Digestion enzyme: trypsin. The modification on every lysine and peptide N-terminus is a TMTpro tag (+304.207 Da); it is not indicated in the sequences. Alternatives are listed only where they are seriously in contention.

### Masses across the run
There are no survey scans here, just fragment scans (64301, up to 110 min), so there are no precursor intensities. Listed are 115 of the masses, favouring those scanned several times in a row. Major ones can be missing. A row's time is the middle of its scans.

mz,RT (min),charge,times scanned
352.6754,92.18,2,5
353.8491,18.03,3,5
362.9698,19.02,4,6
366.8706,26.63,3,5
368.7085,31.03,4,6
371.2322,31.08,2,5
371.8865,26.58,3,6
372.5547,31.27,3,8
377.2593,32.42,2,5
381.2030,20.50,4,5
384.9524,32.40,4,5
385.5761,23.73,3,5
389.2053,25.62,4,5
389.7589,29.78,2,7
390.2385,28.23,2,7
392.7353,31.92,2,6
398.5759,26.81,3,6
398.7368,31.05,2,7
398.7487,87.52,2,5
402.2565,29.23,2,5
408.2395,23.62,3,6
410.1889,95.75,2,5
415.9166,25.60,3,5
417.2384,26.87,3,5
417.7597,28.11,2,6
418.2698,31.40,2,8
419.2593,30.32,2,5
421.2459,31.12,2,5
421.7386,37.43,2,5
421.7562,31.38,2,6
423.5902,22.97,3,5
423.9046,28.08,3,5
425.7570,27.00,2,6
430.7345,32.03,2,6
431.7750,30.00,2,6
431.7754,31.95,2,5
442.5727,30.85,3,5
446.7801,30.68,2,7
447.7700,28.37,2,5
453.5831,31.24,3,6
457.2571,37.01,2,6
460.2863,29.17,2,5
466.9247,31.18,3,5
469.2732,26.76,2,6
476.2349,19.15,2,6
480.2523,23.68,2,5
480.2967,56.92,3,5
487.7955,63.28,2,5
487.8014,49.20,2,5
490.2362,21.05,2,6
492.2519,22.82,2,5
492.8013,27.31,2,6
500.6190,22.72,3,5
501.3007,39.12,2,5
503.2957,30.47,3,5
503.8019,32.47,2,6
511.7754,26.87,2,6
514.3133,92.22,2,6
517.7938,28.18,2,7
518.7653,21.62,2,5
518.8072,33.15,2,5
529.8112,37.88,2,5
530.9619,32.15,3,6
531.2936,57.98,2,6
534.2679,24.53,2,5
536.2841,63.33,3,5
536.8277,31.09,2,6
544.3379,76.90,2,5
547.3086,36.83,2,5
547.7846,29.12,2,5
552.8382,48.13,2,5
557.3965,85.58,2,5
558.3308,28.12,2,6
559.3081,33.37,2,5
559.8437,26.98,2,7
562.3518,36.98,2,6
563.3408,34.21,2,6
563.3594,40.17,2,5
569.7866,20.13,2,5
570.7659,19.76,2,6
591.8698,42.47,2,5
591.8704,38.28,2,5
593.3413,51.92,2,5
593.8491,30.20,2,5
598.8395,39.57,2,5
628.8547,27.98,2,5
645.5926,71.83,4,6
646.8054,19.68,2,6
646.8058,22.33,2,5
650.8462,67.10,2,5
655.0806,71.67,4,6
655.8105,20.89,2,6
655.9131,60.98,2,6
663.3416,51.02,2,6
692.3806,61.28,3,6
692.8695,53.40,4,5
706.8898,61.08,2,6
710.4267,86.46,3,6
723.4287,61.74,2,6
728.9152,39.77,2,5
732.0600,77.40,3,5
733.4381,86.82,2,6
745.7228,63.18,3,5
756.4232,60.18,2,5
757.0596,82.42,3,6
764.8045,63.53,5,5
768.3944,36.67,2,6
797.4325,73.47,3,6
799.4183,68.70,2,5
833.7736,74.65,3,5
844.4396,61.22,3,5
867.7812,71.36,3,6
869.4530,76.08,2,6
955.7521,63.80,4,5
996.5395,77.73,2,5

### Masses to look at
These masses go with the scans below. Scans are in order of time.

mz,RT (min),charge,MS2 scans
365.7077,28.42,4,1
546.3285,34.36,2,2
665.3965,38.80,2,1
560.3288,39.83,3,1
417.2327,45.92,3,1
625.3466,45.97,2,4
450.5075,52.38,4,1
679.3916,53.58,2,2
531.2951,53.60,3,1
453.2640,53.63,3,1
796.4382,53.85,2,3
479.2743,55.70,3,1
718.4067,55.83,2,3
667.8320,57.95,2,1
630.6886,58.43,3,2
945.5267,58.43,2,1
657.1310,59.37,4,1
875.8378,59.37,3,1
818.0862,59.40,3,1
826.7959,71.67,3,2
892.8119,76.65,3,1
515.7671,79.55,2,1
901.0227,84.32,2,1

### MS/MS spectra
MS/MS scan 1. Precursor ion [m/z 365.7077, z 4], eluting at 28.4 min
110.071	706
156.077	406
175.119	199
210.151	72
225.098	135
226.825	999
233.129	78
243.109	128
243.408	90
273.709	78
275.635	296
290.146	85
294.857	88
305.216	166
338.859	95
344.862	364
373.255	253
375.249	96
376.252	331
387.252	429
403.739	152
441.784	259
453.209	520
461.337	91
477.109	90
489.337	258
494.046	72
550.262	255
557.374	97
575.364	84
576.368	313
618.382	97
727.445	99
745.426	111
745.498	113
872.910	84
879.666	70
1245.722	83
Labelled peaks: {"110.071": "H immonium", "453.209": "y3", "387.252": "b4++", "275.635": "y4++", "550.262": "y4", "175.119": "y1", "305.216": "intact tag", "557.374": "b2-NH3", "290.146": "y2"}
Top candidate: RLAQHPYDR - confident

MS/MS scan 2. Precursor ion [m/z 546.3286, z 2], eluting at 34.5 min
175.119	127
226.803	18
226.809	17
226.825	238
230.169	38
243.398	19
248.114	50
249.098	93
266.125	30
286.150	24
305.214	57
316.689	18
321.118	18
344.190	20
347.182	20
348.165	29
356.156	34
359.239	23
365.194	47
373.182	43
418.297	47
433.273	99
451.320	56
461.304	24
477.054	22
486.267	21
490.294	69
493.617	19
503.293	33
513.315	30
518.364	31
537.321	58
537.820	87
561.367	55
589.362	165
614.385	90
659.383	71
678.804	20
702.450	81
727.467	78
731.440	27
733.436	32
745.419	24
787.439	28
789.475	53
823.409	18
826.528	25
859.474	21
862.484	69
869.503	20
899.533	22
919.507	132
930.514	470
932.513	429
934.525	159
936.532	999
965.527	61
Labelled peaks: {"589.362": "b3", "175.119": "y1", "433.273": "b1", "537.820": "precursor-NH3++", "702.450": "b4", "659.383": "y6", "490.294": "b2", "537.321": "precursor-H2O++", "305.214": "intact tag", "561.367": "a3", "789.475": "b5", "373.182": "y3-NH3", "503.293": "y4", "286.150": "y2-NH3", "899.533": "b6-H2O", "486.267": "y4-NH3"}
Top candidate: QGVISQR - confident

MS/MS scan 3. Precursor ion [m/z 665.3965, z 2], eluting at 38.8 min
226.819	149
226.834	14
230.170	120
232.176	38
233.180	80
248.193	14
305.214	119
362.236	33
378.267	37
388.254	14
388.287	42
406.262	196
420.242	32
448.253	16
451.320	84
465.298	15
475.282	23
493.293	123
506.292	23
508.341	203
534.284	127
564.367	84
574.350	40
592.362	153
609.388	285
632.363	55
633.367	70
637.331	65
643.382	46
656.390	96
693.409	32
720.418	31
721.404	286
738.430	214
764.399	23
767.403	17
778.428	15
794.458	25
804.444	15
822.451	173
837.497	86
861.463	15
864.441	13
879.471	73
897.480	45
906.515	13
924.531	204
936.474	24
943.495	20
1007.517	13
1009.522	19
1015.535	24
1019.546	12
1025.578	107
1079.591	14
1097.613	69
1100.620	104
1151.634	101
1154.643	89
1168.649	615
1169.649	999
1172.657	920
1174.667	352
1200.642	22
Labelled peaks: -
Top candidate: none found

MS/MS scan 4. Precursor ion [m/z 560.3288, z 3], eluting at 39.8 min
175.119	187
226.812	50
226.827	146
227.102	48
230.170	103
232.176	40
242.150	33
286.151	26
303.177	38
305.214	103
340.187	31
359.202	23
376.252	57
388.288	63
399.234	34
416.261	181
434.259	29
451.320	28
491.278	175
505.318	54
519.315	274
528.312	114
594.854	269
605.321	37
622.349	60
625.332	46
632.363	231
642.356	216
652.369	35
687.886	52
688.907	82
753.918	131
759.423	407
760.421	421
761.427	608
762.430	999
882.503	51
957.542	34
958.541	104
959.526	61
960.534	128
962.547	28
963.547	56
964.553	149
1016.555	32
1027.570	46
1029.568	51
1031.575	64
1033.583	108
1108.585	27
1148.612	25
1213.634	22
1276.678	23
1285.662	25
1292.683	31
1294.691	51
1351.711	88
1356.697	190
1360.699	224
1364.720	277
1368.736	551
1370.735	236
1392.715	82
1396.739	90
Labelled peaks: {"519.315": "b4++", "594.854": "y7++", "632.363": "b6++", "642.356": "y5", "175.119": "y1", "416.261": "y3", "491.278": "b2", "305.214": "intact tag", "688.907": "b7++", "376.252": "b1", "625.332": "y5-NH3", "303.177": "y2", "605.321": "b3", "652.369": "y8++", "399.234": "y3-NH3", "340.187": "PEL internal", "286.151": "y2-NH3"}
Top candidate: ADNKPELQR - confident

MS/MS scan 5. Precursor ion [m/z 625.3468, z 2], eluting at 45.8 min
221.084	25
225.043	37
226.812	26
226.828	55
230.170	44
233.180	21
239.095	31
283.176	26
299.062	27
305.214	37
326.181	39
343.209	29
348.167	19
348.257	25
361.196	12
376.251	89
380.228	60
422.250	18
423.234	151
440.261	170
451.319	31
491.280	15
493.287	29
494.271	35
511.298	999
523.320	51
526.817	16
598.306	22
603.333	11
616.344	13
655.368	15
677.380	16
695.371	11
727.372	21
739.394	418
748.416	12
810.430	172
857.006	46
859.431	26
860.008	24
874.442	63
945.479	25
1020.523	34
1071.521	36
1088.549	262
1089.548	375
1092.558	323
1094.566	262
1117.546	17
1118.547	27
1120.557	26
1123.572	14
Labelled peaks: {"511.298": "y5", "739.394": "b4", "810.430": "b5", "440.261": "y4", "423.234": "y4-NH3", "376.251": "b1", "874.442": "y8", "523.320": "b2", "326.181": "y3-NH3", "305.214": "intact tag", "494.271": "y5-NH3", "343.209": "y3", "348.257": "a1", "727.372": "y7", "422.250": "y4-H2O", "616.344": "precursor-H2O++"}
Top candidate: AFTDAPPAR - confident

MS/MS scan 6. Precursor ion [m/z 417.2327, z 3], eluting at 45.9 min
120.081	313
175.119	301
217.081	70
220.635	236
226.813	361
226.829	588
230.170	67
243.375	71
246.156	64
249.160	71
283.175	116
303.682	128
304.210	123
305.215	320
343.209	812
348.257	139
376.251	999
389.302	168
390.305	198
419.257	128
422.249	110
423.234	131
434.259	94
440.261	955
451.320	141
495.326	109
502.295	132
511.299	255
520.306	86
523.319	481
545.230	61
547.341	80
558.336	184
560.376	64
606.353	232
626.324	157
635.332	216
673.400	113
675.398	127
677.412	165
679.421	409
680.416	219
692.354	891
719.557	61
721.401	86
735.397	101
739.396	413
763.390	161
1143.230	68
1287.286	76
The same neutral mass as scan 5, at another charge and at about the same time. The peaks in common include scan 5's b1, b2, b4, y3, y4 and y5.
Labelled peaks: {"376.251": "b1", "440.261": "y4", "343.209": "y3", "523.319": "b2", "739.396": "b4", "305.215": "intact tag", "120.081": "F immonium", "175.119": "y1", "511.299": "y5", "220.635": "y4++", "606.353": "b3-H2O", "626.324": "y6", "348.257": "a1", "423.234": "y4-NH3", "422.249": "y4-H2O", "495.326": "a2", "217.081": "TD internal", "246.156": "y2"}
Top candidate: AFTDAPPAR - confident

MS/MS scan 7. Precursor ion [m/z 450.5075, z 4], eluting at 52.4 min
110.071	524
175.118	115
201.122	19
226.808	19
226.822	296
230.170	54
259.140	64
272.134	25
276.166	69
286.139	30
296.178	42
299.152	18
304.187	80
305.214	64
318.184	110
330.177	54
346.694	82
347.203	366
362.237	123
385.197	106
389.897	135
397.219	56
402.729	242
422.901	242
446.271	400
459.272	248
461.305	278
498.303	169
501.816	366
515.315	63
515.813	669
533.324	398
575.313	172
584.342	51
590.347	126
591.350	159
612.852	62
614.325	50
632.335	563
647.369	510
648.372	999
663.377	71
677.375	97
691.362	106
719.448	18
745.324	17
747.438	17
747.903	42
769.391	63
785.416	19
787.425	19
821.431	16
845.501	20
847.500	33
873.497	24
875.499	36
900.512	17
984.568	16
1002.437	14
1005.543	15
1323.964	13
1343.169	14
Labelled peaks: {"515.813": "b6++", "632.335": "y6", "110.071": "H immonium", "446.271": "y4", "533.324": "b2", "347.203": "y3", "459.272": "b5++", "422.901": "y11+++", "402.729": "b4++", "575.313": "y5", "498.303": "DRLI internal", "389.897": "b7+++", "175.118": "y1", "691.362": "y12++", "385.197": "y7++", "677.375": "b9++", "276.166": "y2", "305.214": "intact tag", "259.140": "y2-NH3", "515.315": "b2-H2O", "769.391": "y7", "612.852": "b8++", "330.177": "y3-NH3", "584.342": "b7++", "614.325": "y6-H2O", "286.139": "GQ[Deamidated]V internal", "272.134": "DR internal", "787.425": "b4-NH3", "900.512": "b5-NH3"}
Top candidate: IDDRLIHGQ[Deamidated]VATR - confident

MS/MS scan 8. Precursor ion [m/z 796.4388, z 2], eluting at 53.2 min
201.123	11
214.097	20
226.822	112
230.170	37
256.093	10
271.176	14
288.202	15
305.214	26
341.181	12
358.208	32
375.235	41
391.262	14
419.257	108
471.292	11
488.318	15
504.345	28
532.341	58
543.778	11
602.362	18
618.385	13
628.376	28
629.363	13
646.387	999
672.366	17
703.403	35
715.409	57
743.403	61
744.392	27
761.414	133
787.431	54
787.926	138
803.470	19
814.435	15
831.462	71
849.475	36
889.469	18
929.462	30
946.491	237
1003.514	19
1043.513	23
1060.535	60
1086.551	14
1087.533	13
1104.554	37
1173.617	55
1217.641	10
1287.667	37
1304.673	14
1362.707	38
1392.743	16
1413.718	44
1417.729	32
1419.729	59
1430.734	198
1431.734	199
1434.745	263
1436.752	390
Labelled peaks: {"646.387": "b3", "946.491": "b6", "787.926": "precursor-NH3++", "761.414": "y7", "419.257": "b1", "831.462": "b5", "743.403": "y7-H2O", "1060.535": "y10", "532.341": "b2", "1173.617": "y11", "787.431": "precursor-H2O++", "375.235": "y3", "1104.554": "b8", "703.403": "b4", "358.208": "y3-NH3", "929.462": "b6-NH3", "504.345": "a2", "628.376": "b3-H2O", "744.392": "y7-NH3", "305.214": "intact tag", "1043.513": "y10-NH3", "1003.514": "b7", "803.470": "a5", "889.469": "y8", "288.202": "y2", "488.318": "y4", "814.435": "b5-NH3", "1304.673": "b10", "271.176": "y2-NH3", "391.262": "a1", "1086.551": "b8-H2O", "629.363": "b3-NH3", "1087.533": "b8-NH3", "618.385": "a3", "201.123": "IS internal", "471.292": "y4-NH3", "1217.641": "b9"}
Top candidate: NLNGQN[Deamidated]GTISLR - confident

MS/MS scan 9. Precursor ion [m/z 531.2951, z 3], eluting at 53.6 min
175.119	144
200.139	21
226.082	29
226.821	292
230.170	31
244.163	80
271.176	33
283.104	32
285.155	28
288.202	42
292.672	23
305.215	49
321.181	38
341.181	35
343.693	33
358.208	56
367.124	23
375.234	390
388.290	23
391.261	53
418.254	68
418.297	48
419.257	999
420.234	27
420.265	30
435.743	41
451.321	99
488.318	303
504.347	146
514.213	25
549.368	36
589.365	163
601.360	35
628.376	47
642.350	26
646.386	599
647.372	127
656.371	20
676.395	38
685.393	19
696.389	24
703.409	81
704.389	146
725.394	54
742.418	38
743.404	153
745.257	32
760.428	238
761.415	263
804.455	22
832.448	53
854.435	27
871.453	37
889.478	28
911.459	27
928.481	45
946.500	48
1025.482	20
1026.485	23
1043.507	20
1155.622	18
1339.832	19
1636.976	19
Same neutral mass as scan 8, at another charge and at about the same time. A modification may sit on another residue here, which would move the fragments between the two sites. The peaks in common include that scan's b1, y2, y3 and y4.
Labelled peaks: {"419.257": "b1", "646.386": "y6", "375.234": "y3", "488.318": "y4", "760.428": "y7", "589.365": "y5", "743.404": "y7-NH3", "704.389": "b4", "504.347": "a2", "175.119": "y1", "647.372": "b3", "358.208": "y3-NH3", "391.261": "a1", "832.448": "b5", "305.215": "intact tag", "628.376": "y6-H2O", "928.481": "b6-H2O", "288.202": "y2", "435.743": "y8-H2O++", "742.418": "y7-H2O", "676.395": "a4", "271.176": "y2-NH3", "804.455": "a5", "1043.507": "y10-NH3"}
Top candidate: NLN[Deamidated]GQNGTISLR - probable / NLNGQ[Deamidated]NGTISLR - unlikely
These differ only in where the modification sits.

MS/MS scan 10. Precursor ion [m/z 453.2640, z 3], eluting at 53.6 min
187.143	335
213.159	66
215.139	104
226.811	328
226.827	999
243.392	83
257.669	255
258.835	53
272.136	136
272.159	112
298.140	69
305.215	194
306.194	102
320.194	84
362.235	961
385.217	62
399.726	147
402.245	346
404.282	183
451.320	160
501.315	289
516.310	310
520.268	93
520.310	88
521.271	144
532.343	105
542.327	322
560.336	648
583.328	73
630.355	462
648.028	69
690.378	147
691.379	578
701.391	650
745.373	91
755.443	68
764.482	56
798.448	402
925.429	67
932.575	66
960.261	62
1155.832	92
Labelled peaks: {"362.235": "b1", "701.391": "y6", "560.336": "b3", "630.355": "y5", "798.448": "y7", "402.245": "y3", "542.327": "b3-H2O", "501.315": "y4", "305.215": "intact tag", "399.726": "y7++", "272.136": "y2-NH3", "532.343": "a3", "298.140": "PAE internal", "213.159": "VL internal", "385.217": "y3-NH3"}
Top candidate: GPTPAEVLNR - confident

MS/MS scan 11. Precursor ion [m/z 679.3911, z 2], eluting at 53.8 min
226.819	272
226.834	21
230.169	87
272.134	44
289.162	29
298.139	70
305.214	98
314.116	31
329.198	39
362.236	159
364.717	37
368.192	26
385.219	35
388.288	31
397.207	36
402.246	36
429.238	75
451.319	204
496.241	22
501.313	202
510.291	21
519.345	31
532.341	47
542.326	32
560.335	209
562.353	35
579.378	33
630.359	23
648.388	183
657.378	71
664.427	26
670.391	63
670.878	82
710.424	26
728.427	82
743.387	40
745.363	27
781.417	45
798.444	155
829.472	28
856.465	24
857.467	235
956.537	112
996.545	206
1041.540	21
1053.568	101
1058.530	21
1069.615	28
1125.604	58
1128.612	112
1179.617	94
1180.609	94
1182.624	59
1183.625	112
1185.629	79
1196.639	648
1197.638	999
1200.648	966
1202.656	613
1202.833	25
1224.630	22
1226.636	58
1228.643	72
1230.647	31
The same neutral mass as scan 10, at another charge and at about the same time. Shared peaks include that scan's b1, b3, y3, y4, y5 and y7.
Labelled peaks: {"857.467": "b6", "560.335": "b3", "996.545": "y9", "501.313": "y4", "362.236": "b1", "798.444": "y7", "956.537": "b7", "305.214": "intact tag", "670.878": "precursor-NH3++", "728.427": "b5", "298.139": "PAE internal", "670.391": "precursor-H2O++", "532.341": "a3", "781.417": "y7-NH3", "272.134": "y2-NH3", "397.207": "PAEV internal", "402.246": "y3", "385.219": "y3-NH3", "542.326": "b3-H2O", "289.162": "y2", "1069.615": "b8", "829.472": "a6", "630.359": "y5", "496.241": "PTPAE internal", "510.291": "PAEVL internal"}
Top candidate: GPTPAEVLNR - confident
Probably co-isolated: YSSTISDPDTNVK (3+, m/z 679.03): y1 451.319, y3 664.427, b4 743.387, b7 1058.530, y8 1179.617

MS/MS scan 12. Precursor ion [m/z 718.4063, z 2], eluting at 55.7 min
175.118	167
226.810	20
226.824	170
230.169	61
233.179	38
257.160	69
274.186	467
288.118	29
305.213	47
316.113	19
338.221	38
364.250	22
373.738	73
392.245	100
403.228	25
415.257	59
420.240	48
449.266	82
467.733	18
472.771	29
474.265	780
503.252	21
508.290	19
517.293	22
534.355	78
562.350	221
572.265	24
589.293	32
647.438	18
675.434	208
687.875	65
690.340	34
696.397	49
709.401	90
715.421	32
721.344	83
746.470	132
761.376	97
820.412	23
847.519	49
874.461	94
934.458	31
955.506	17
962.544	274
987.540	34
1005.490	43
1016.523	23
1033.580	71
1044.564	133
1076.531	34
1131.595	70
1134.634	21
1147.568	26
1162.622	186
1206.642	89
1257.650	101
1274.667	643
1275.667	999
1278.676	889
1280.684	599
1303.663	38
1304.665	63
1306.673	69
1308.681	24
Labelled peaks: {"474.265": "y4", "274.186": "y2", "962.544": "b7", "562.350": "b3", "675.434": "b4", "1162.622": "b9", "175.118": "y1", "1044.564": "y10", "746.470": "b5", "392.245": "b1", "761.376": "y7", "874.461": "y8", "709.401": "precursor-H2O++", "449.266": "b2", "534.355": "a3", "1033.580": "b8", "257.160": "y2-NH3", "847.519": "b6", "305.213": "intact tag", "987.540": "y9", "690.340": "y6", "589.293": "y5", "288.118": "ATD internal", "403.228": "y3", "572.265": "y5-NH3", "364.250": "a1", "1134.634": "a9", "316.113": "DAE internal", "647.438": "a4"}
Top candidate: SGILATDAEVR - confident

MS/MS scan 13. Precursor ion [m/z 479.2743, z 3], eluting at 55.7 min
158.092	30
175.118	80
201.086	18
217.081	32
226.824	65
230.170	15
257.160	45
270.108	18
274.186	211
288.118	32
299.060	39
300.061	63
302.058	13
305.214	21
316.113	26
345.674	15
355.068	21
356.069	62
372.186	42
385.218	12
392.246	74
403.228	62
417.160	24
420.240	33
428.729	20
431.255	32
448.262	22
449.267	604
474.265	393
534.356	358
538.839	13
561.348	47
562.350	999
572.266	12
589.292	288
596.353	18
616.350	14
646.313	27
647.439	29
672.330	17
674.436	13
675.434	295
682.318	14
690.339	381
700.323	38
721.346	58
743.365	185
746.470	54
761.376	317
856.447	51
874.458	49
The same neutral mass as scan 12, in a different charge state and at about the same time. Recurring here: scan 12's y1, y2, y3, y4, y5, y6, y7 and y8.
Labelled peaks: {"562.350": "b3", "449.267": "b2", "474.265": "y4", "690.339": "y6", "534.356": "a3", "761.376": "y7", "675.434": "b4", "589.292": "y5", "274.186": "y2", "743.365": "y7-H2O", "175.118": "y1", "392.246": "b1", "403.228": "y3", "746.470": "b5", "856.447": "y8-H2O", "874.458": "y8", "257.160": "y2-NH3", "372.186": "y7-H2O++", "288.118": "ATD internal", "217.081": "TD internal", "431.255": "b2-H2O", "158.092": "y1-NH3", "647.439": "a4", "316.113": "DAE internal", "417.160": "TDAE internal", "305.214": "intact tag", "428.729": "y8-H2O++", "270.108": "ATD-H2O internal", "201.086": "AE internal", "672.330": "y6-H2O", "345.674": "y6++", "385.218": "y3-H2O", "572.266": "y5-NH3"}
Top candidate: SGILATDAEVR - confident

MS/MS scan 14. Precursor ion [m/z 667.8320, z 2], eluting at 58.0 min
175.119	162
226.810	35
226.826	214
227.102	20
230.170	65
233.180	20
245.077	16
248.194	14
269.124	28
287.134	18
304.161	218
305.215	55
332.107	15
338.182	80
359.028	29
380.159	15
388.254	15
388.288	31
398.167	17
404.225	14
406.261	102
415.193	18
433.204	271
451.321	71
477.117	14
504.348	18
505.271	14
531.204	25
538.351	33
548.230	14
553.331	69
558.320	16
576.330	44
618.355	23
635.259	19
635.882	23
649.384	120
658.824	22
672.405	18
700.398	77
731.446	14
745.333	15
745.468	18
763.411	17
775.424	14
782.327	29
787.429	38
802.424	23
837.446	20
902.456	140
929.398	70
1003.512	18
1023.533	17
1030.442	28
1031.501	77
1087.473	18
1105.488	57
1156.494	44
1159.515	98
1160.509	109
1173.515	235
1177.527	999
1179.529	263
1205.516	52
Labelled peaks: {"433.204": "y3", "304.161": "y2", "175.119": "y1", "902.456": "b5", "406.261": "b1", "700.398": "b3", "1031.501": "b6", "929.398": "y7", "553.331": "b2", "305.215": "intact tag", "787.429": "b4", "782.327": "y6", "531.204": "y4-NH3", "658.824": "precursor-H2O++", "635.259": "y5", "672.405": "a3", "415.193": "y3-H2O", "287.134": "y2-NH3", "332.107": "SDE internal", "548.230": "y4"}
Top candidate: TFFSDEER - confident

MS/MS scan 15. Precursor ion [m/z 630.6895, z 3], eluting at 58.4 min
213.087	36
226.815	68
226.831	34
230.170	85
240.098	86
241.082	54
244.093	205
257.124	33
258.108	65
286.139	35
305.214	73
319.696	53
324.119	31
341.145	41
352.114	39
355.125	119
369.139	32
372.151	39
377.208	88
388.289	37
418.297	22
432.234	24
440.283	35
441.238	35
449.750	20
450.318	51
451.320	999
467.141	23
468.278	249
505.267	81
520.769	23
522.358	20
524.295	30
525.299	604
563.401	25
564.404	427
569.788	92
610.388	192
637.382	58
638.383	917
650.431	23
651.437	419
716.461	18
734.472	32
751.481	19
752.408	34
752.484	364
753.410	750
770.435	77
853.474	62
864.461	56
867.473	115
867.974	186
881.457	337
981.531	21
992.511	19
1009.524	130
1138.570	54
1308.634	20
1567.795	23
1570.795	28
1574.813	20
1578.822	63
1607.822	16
Labelled peaks: {"451.320": "y1", "638.383": "b3", "753.410": "b4", "525.299": "b2", "564.404": "y2", "651.437": "y3", "752.484": "y4", "468.278": "b1", "244.093": "DQ internal", "610.388": "a3", "1009.524": "b6", "240.098": "QE-H2O internal", "305.214": "intact tag", "258.108": "QE internal", "1138.570": "b7", "372.151": "DQQ internal", "440.283": "a1", "286.139": "GID internal", "257.124": "QQ internal", "734.472": "y4-H2O", "981.531": "a6", "1308.634": "b9-H2O"}
Top candidate: YGIDQQETSLK - confident

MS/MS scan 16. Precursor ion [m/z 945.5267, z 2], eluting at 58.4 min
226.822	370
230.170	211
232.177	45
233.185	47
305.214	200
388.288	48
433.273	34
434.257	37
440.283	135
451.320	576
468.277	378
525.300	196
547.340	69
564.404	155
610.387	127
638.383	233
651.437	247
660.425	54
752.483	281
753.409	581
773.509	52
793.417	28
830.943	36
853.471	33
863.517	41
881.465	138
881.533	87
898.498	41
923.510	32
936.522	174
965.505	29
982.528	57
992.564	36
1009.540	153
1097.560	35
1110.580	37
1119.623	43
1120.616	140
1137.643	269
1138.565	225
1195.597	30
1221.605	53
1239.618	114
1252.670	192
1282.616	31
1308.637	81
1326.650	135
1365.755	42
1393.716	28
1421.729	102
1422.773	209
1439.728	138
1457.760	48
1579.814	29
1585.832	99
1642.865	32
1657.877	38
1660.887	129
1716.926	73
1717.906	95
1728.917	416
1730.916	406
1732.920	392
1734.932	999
Same neutral mass as scan 15, in a different charge state and at about the same time. Shared peaks include that scan's b2, b3, b4, b7, y1, y2, y3 and y4.
Labelled peaks: {"753.409": "b4", "451.320": "y1", "468.277": "b1", "752.483": "y4", "1137.643": "y7", "651.437": "y3", "638.383": "b3", "1138.565": "b7", "1422.773": "y10", "305.214": "intact tag", "525.300": "b2", "1252.670": "y8", "936.522": "precursor-H2O++", "564.404": "y2", "1120.616": "y7-NH3", "1439.728": "b10", "881.465": "b5", "440.283": "a1", "1326.650": "b9", "610.387": "a3", "1239.618": "b8", "1421.729": "b10-H2O", "881.533": "y5", "1308.637": "b9-H2O", "1221.605": "b8-H2O", "1119.623": "y7-H2O", "1365.755": "y9", "863.517": "y5-H2O", "1110.580": "a7", "992.564": "y6-NH3", "853.471": "a5"}
Top candidate: YGIDQQETSLK - confident

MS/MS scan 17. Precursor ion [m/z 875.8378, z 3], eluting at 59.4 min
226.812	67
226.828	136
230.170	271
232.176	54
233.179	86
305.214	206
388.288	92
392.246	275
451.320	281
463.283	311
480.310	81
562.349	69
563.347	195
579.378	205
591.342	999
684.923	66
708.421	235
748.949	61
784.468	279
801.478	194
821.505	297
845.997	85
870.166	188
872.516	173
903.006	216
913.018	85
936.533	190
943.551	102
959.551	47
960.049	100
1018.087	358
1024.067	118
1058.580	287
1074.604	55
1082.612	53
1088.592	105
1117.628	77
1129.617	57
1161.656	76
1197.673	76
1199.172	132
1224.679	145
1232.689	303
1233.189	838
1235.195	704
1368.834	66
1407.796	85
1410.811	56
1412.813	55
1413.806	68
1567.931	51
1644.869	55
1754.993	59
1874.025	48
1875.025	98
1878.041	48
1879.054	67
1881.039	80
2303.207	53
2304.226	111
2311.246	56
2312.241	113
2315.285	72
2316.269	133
Labelled peaks: {"591.342": "b3", "1018.087": "y13++", "463.283": "b2", "821.505": "y4", "1058.580": "b8", "451.320": "y1", "784.468": "y8++", "392.246": "b1", "708.421": "y3", "903.006": "b12++", "305.214": "intact tag", "579.378": "y2", "563.347": "a3", "801.478": "b5", "936.533": "y5", "870.166": "precursor-NH3+++", "872.516": "b6", "1024.067": "b14++", "943.551": "b7", "960.049": "b13++ iso1", "913.018": "y11++", "1117.628": "y15++", "562.349": "y2-NH3", "684.923": "y6++", "1368.834": "y6", "748.949": "y7++", "1129.617": "b9", "1567.931": "y8", "959.551": "b13++"}
Top candidate: SAQPLAADAQKDIEQK - confident

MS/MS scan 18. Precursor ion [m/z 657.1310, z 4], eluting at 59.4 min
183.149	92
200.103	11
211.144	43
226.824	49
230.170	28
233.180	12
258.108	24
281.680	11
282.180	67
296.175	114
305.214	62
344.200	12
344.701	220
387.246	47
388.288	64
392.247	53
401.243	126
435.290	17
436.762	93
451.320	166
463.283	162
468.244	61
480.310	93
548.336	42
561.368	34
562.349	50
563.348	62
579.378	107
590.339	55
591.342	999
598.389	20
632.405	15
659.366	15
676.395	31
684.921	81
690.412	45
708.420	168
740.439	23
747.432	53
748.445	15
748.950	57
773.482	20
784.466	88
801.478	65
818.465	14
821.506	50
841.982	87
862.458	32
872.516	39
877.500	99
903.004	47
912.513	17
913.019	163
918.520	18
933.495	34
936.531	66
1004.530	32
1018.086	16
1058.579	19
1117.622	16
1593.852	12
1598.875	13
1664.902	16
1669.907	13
Same neutral mass as scan 17, at another charge and at about the same time. Recurring here: that scan's y3, y4, y5, y6++, y7++, y8++, y11++ and y13++.
Labelled peaks: {"591.342": "b3", "708.420": "y3", "451.320": "y1", "913.019": "y11++", "463.283": "b2", "579.378": "y2", "877.500": "y10++", "183.149": "PL-CO internal", "784.466": "y8++", "841.982": "y9++", "684.921": "y6++", "282.180": "PLA internal", "936.531": "y5", "801.478": "b5", "305.214": "intact tag", "563.348": "a3", "468.244": "PLAAD internal", "748.950": "y7++", "747.432": "DAQK internal", "392.247": "b1", "821.506": "y4", "562.349": "y2-NH3", "903.004": "b12++", "690.412": "y3-H2O", "211.144": "PL internal", "548.336": "KD internal", "872.516": "b6", "561.368": "y2-H2O", "676.395": "QKD internal", "258.108": "EQ internal", "740.439": "y7-NH3++", "773.482": "a5", "1058.579": "b8", "918.520": "y5-H2O", "435.290": "a2", "1018.086": "y13++", "632.405": "AQK internal", "200.103": "AQ internal", "281.680": "y2-NH3++"}
Top candidate: SAQPLAADAQKDIEQK - confident

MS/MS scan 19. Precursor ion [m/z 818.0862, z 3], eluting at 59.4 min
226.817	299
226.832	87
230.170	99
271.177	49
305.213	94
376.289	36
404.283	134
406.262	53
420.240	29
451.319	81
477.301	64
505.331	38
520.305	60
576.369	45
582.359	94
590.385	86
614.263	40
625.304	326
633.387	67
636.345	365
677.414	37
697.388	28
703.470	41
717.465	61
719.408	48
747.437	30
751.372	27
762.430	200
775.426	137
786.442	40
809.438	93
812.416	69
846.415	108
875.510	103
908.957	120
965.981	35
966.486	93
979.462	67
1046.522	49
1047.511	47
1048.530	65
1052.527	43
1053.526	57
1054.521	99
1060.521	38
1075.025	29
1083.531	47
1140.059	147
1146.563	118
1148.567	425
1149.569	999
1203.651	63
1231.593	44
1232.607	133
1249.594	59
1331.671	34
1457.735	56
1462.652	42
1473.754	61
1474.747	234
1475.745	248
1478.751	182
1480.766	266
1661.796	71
Labelled peaks: {"636.345": "y5", "625.304": "y10++", "762.430": "b5", "908.957": "b14++", "875.510": "b6", "305.213": "intact tag", "812.416": "precursor-NH3+++", "633.387": "b4", "979.462": "y8", "1203.651": "b9", "520.305": "b3", "1249.594": "y10", "271.177": "y2-NH3", "1047.511": "b16++", "1231.593": "y10-H2O", "965.981": "b15++", "751.372": "y6"}
Top candidate: GGTLELVNDNRNNDNYALR - confident
Probably co-isolated: VTATEMDMK (2+, m/z 817.44): y1 451.319, b2 505.331, b3 576.369, y2 582.359, b4 677.414, y3 697.388, b7 1052.527

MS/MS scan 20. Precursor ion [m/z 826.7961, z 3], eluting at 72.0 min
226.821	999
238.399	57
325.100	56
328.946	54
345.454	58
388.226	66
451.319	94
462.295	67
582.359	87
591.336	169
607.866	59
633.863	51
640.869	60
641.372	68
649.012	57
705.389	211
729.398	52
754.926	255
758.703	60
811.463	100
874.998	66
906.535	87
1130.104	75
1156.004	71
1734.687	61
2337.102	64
Labelled peaks: {"754.926": "b8++", "705.389": "b7++", "591.336": "b5++", "811.463": "b9++", "451.319": "y1", "582.359": "y2", "906.535": "y5-CH4SO", "641.372": "b6++ iso1", "462.295": "b3++", "640.869": "b6++", "729.398": "y3"}
Top candidate: KADEEVEVLQM[Oxidation]MK - probable

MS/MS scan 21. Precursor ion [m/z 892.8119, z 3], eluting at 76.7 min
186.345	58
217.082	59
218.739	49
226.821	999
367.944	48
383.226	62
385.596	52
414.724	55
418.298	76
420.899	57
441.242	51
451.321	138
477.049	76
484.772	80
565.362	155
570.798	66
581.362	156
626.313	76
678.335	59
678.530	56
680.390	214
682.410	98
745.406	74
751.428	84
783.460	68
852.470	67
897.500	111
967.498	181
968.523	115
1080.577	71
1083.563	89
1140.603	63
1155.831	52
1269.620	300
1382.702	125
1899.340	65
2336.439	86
Labelled peaks: {"1269.620": "b9", "680.390": "y3", "967.498": "y6", "581.362": "b2", "565.362": "y2", "451.321": "y1", "1382.702": "b10", "968.523": "b6", "897.500": "b5", "682.410": "b3", "1083.563": "b7", "751.428": "y4", "418.298": "b1", "1080.577": "y7", "783.460": "b4", "852.470": "y5", "217.082": "DT internal"}
Top candidate: LYTTNADGELITIDTADNK - confident

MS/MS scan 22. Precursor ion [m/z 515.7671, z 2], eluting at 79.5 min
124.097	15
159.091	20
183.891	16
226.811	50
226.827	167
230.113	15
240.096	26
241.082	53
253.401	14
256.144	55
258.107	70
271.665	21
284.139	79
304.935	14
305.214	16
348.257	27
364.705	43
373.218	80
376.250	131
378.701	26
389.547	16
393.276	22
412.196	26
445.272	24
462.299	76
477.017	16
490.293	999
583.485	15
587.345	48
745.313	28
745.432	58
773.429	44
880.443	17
Labelled peaks: -
Top candidate: unknown

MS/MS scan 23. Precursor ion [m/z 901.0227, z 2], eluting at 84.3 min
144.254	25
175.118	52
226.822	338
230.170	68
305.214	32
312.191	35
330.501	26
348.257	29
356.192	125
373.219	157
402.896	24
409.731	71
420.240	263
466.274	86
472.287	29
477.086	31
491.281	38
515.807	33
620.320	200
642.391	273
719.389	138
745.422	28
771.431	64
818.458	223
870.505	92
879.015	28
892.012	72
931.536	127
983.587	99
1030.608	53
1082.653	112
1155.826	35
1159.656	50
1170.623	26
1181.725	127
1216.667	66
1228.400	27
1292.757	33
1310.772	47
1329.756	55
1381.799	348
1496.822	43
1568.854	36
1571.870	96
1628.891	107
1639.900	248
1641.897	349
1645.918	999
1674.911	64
Labelled peaks: {"1381.799": "y13", "642.391": "y6", "420.240": "b1", "818.458": "b5", "620.320": "b3", "373.219": "y3", "719.389": "b4", "931.536": "b6", "1181.725": "y11", "356.192": "y3-NH3", "1082.653": "y10", "983.587": "y9", "870.505": "y8", "892.012": "precursor-H2O++", "1216.667": "b9", "771.431": "y7", "1329.756": "b10", "1030.608": "b7", "175.118": "y1", "1159.656": "b8", "1310.772": "y12", "491.281": "b2", "1292.757": "y12-H2O", "305.214": "intact tag", "472.287": "y4"}
Top candidate: DAEVVLVEGLVPTR - confident

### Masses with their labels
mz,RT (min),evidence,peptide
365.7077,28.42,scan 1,RLAQHPYDR
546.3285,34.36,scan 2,QGVISQR
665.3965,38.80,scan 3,not assigned
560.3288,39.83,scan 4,ADNKPELQR
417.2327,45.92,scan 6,AFTDAPPAR
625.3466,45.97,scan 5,AFTDAPPAR
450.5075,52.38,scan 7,IDDRLIHGQ[Deamidated]VATR
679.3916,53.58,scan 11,GPTPAEVLNR
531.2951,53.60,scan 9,NLN[Deamidated]GQNGTISLR (site uncertain)
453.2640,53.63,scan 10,GPTPAEVLNR
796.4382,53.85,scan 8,NLNGQN[Deamidated]GTISLR
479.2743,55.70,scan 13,SGILATDAEVR
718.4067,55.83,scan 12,SGILATDAEVR
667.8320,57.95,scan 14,TFFSDEER
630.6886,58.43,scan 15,YGIDQQETSLK
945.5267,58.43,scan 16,YGIDQQETSLK
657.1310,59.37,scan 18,SAQPLAADAQKDIEQK
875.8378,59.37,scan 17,SAQPLAADAQKDIEQK
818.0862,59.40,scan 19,GGTLELVNDNRNNDNYALR
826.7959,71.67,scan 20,KADEEVEVLQM[Oxidation]MK
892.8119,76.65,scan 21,LYTTNADGELITIDTADNK
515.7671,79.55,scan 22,not assigned
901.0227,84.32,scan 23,DAEVVLVEGLVPTR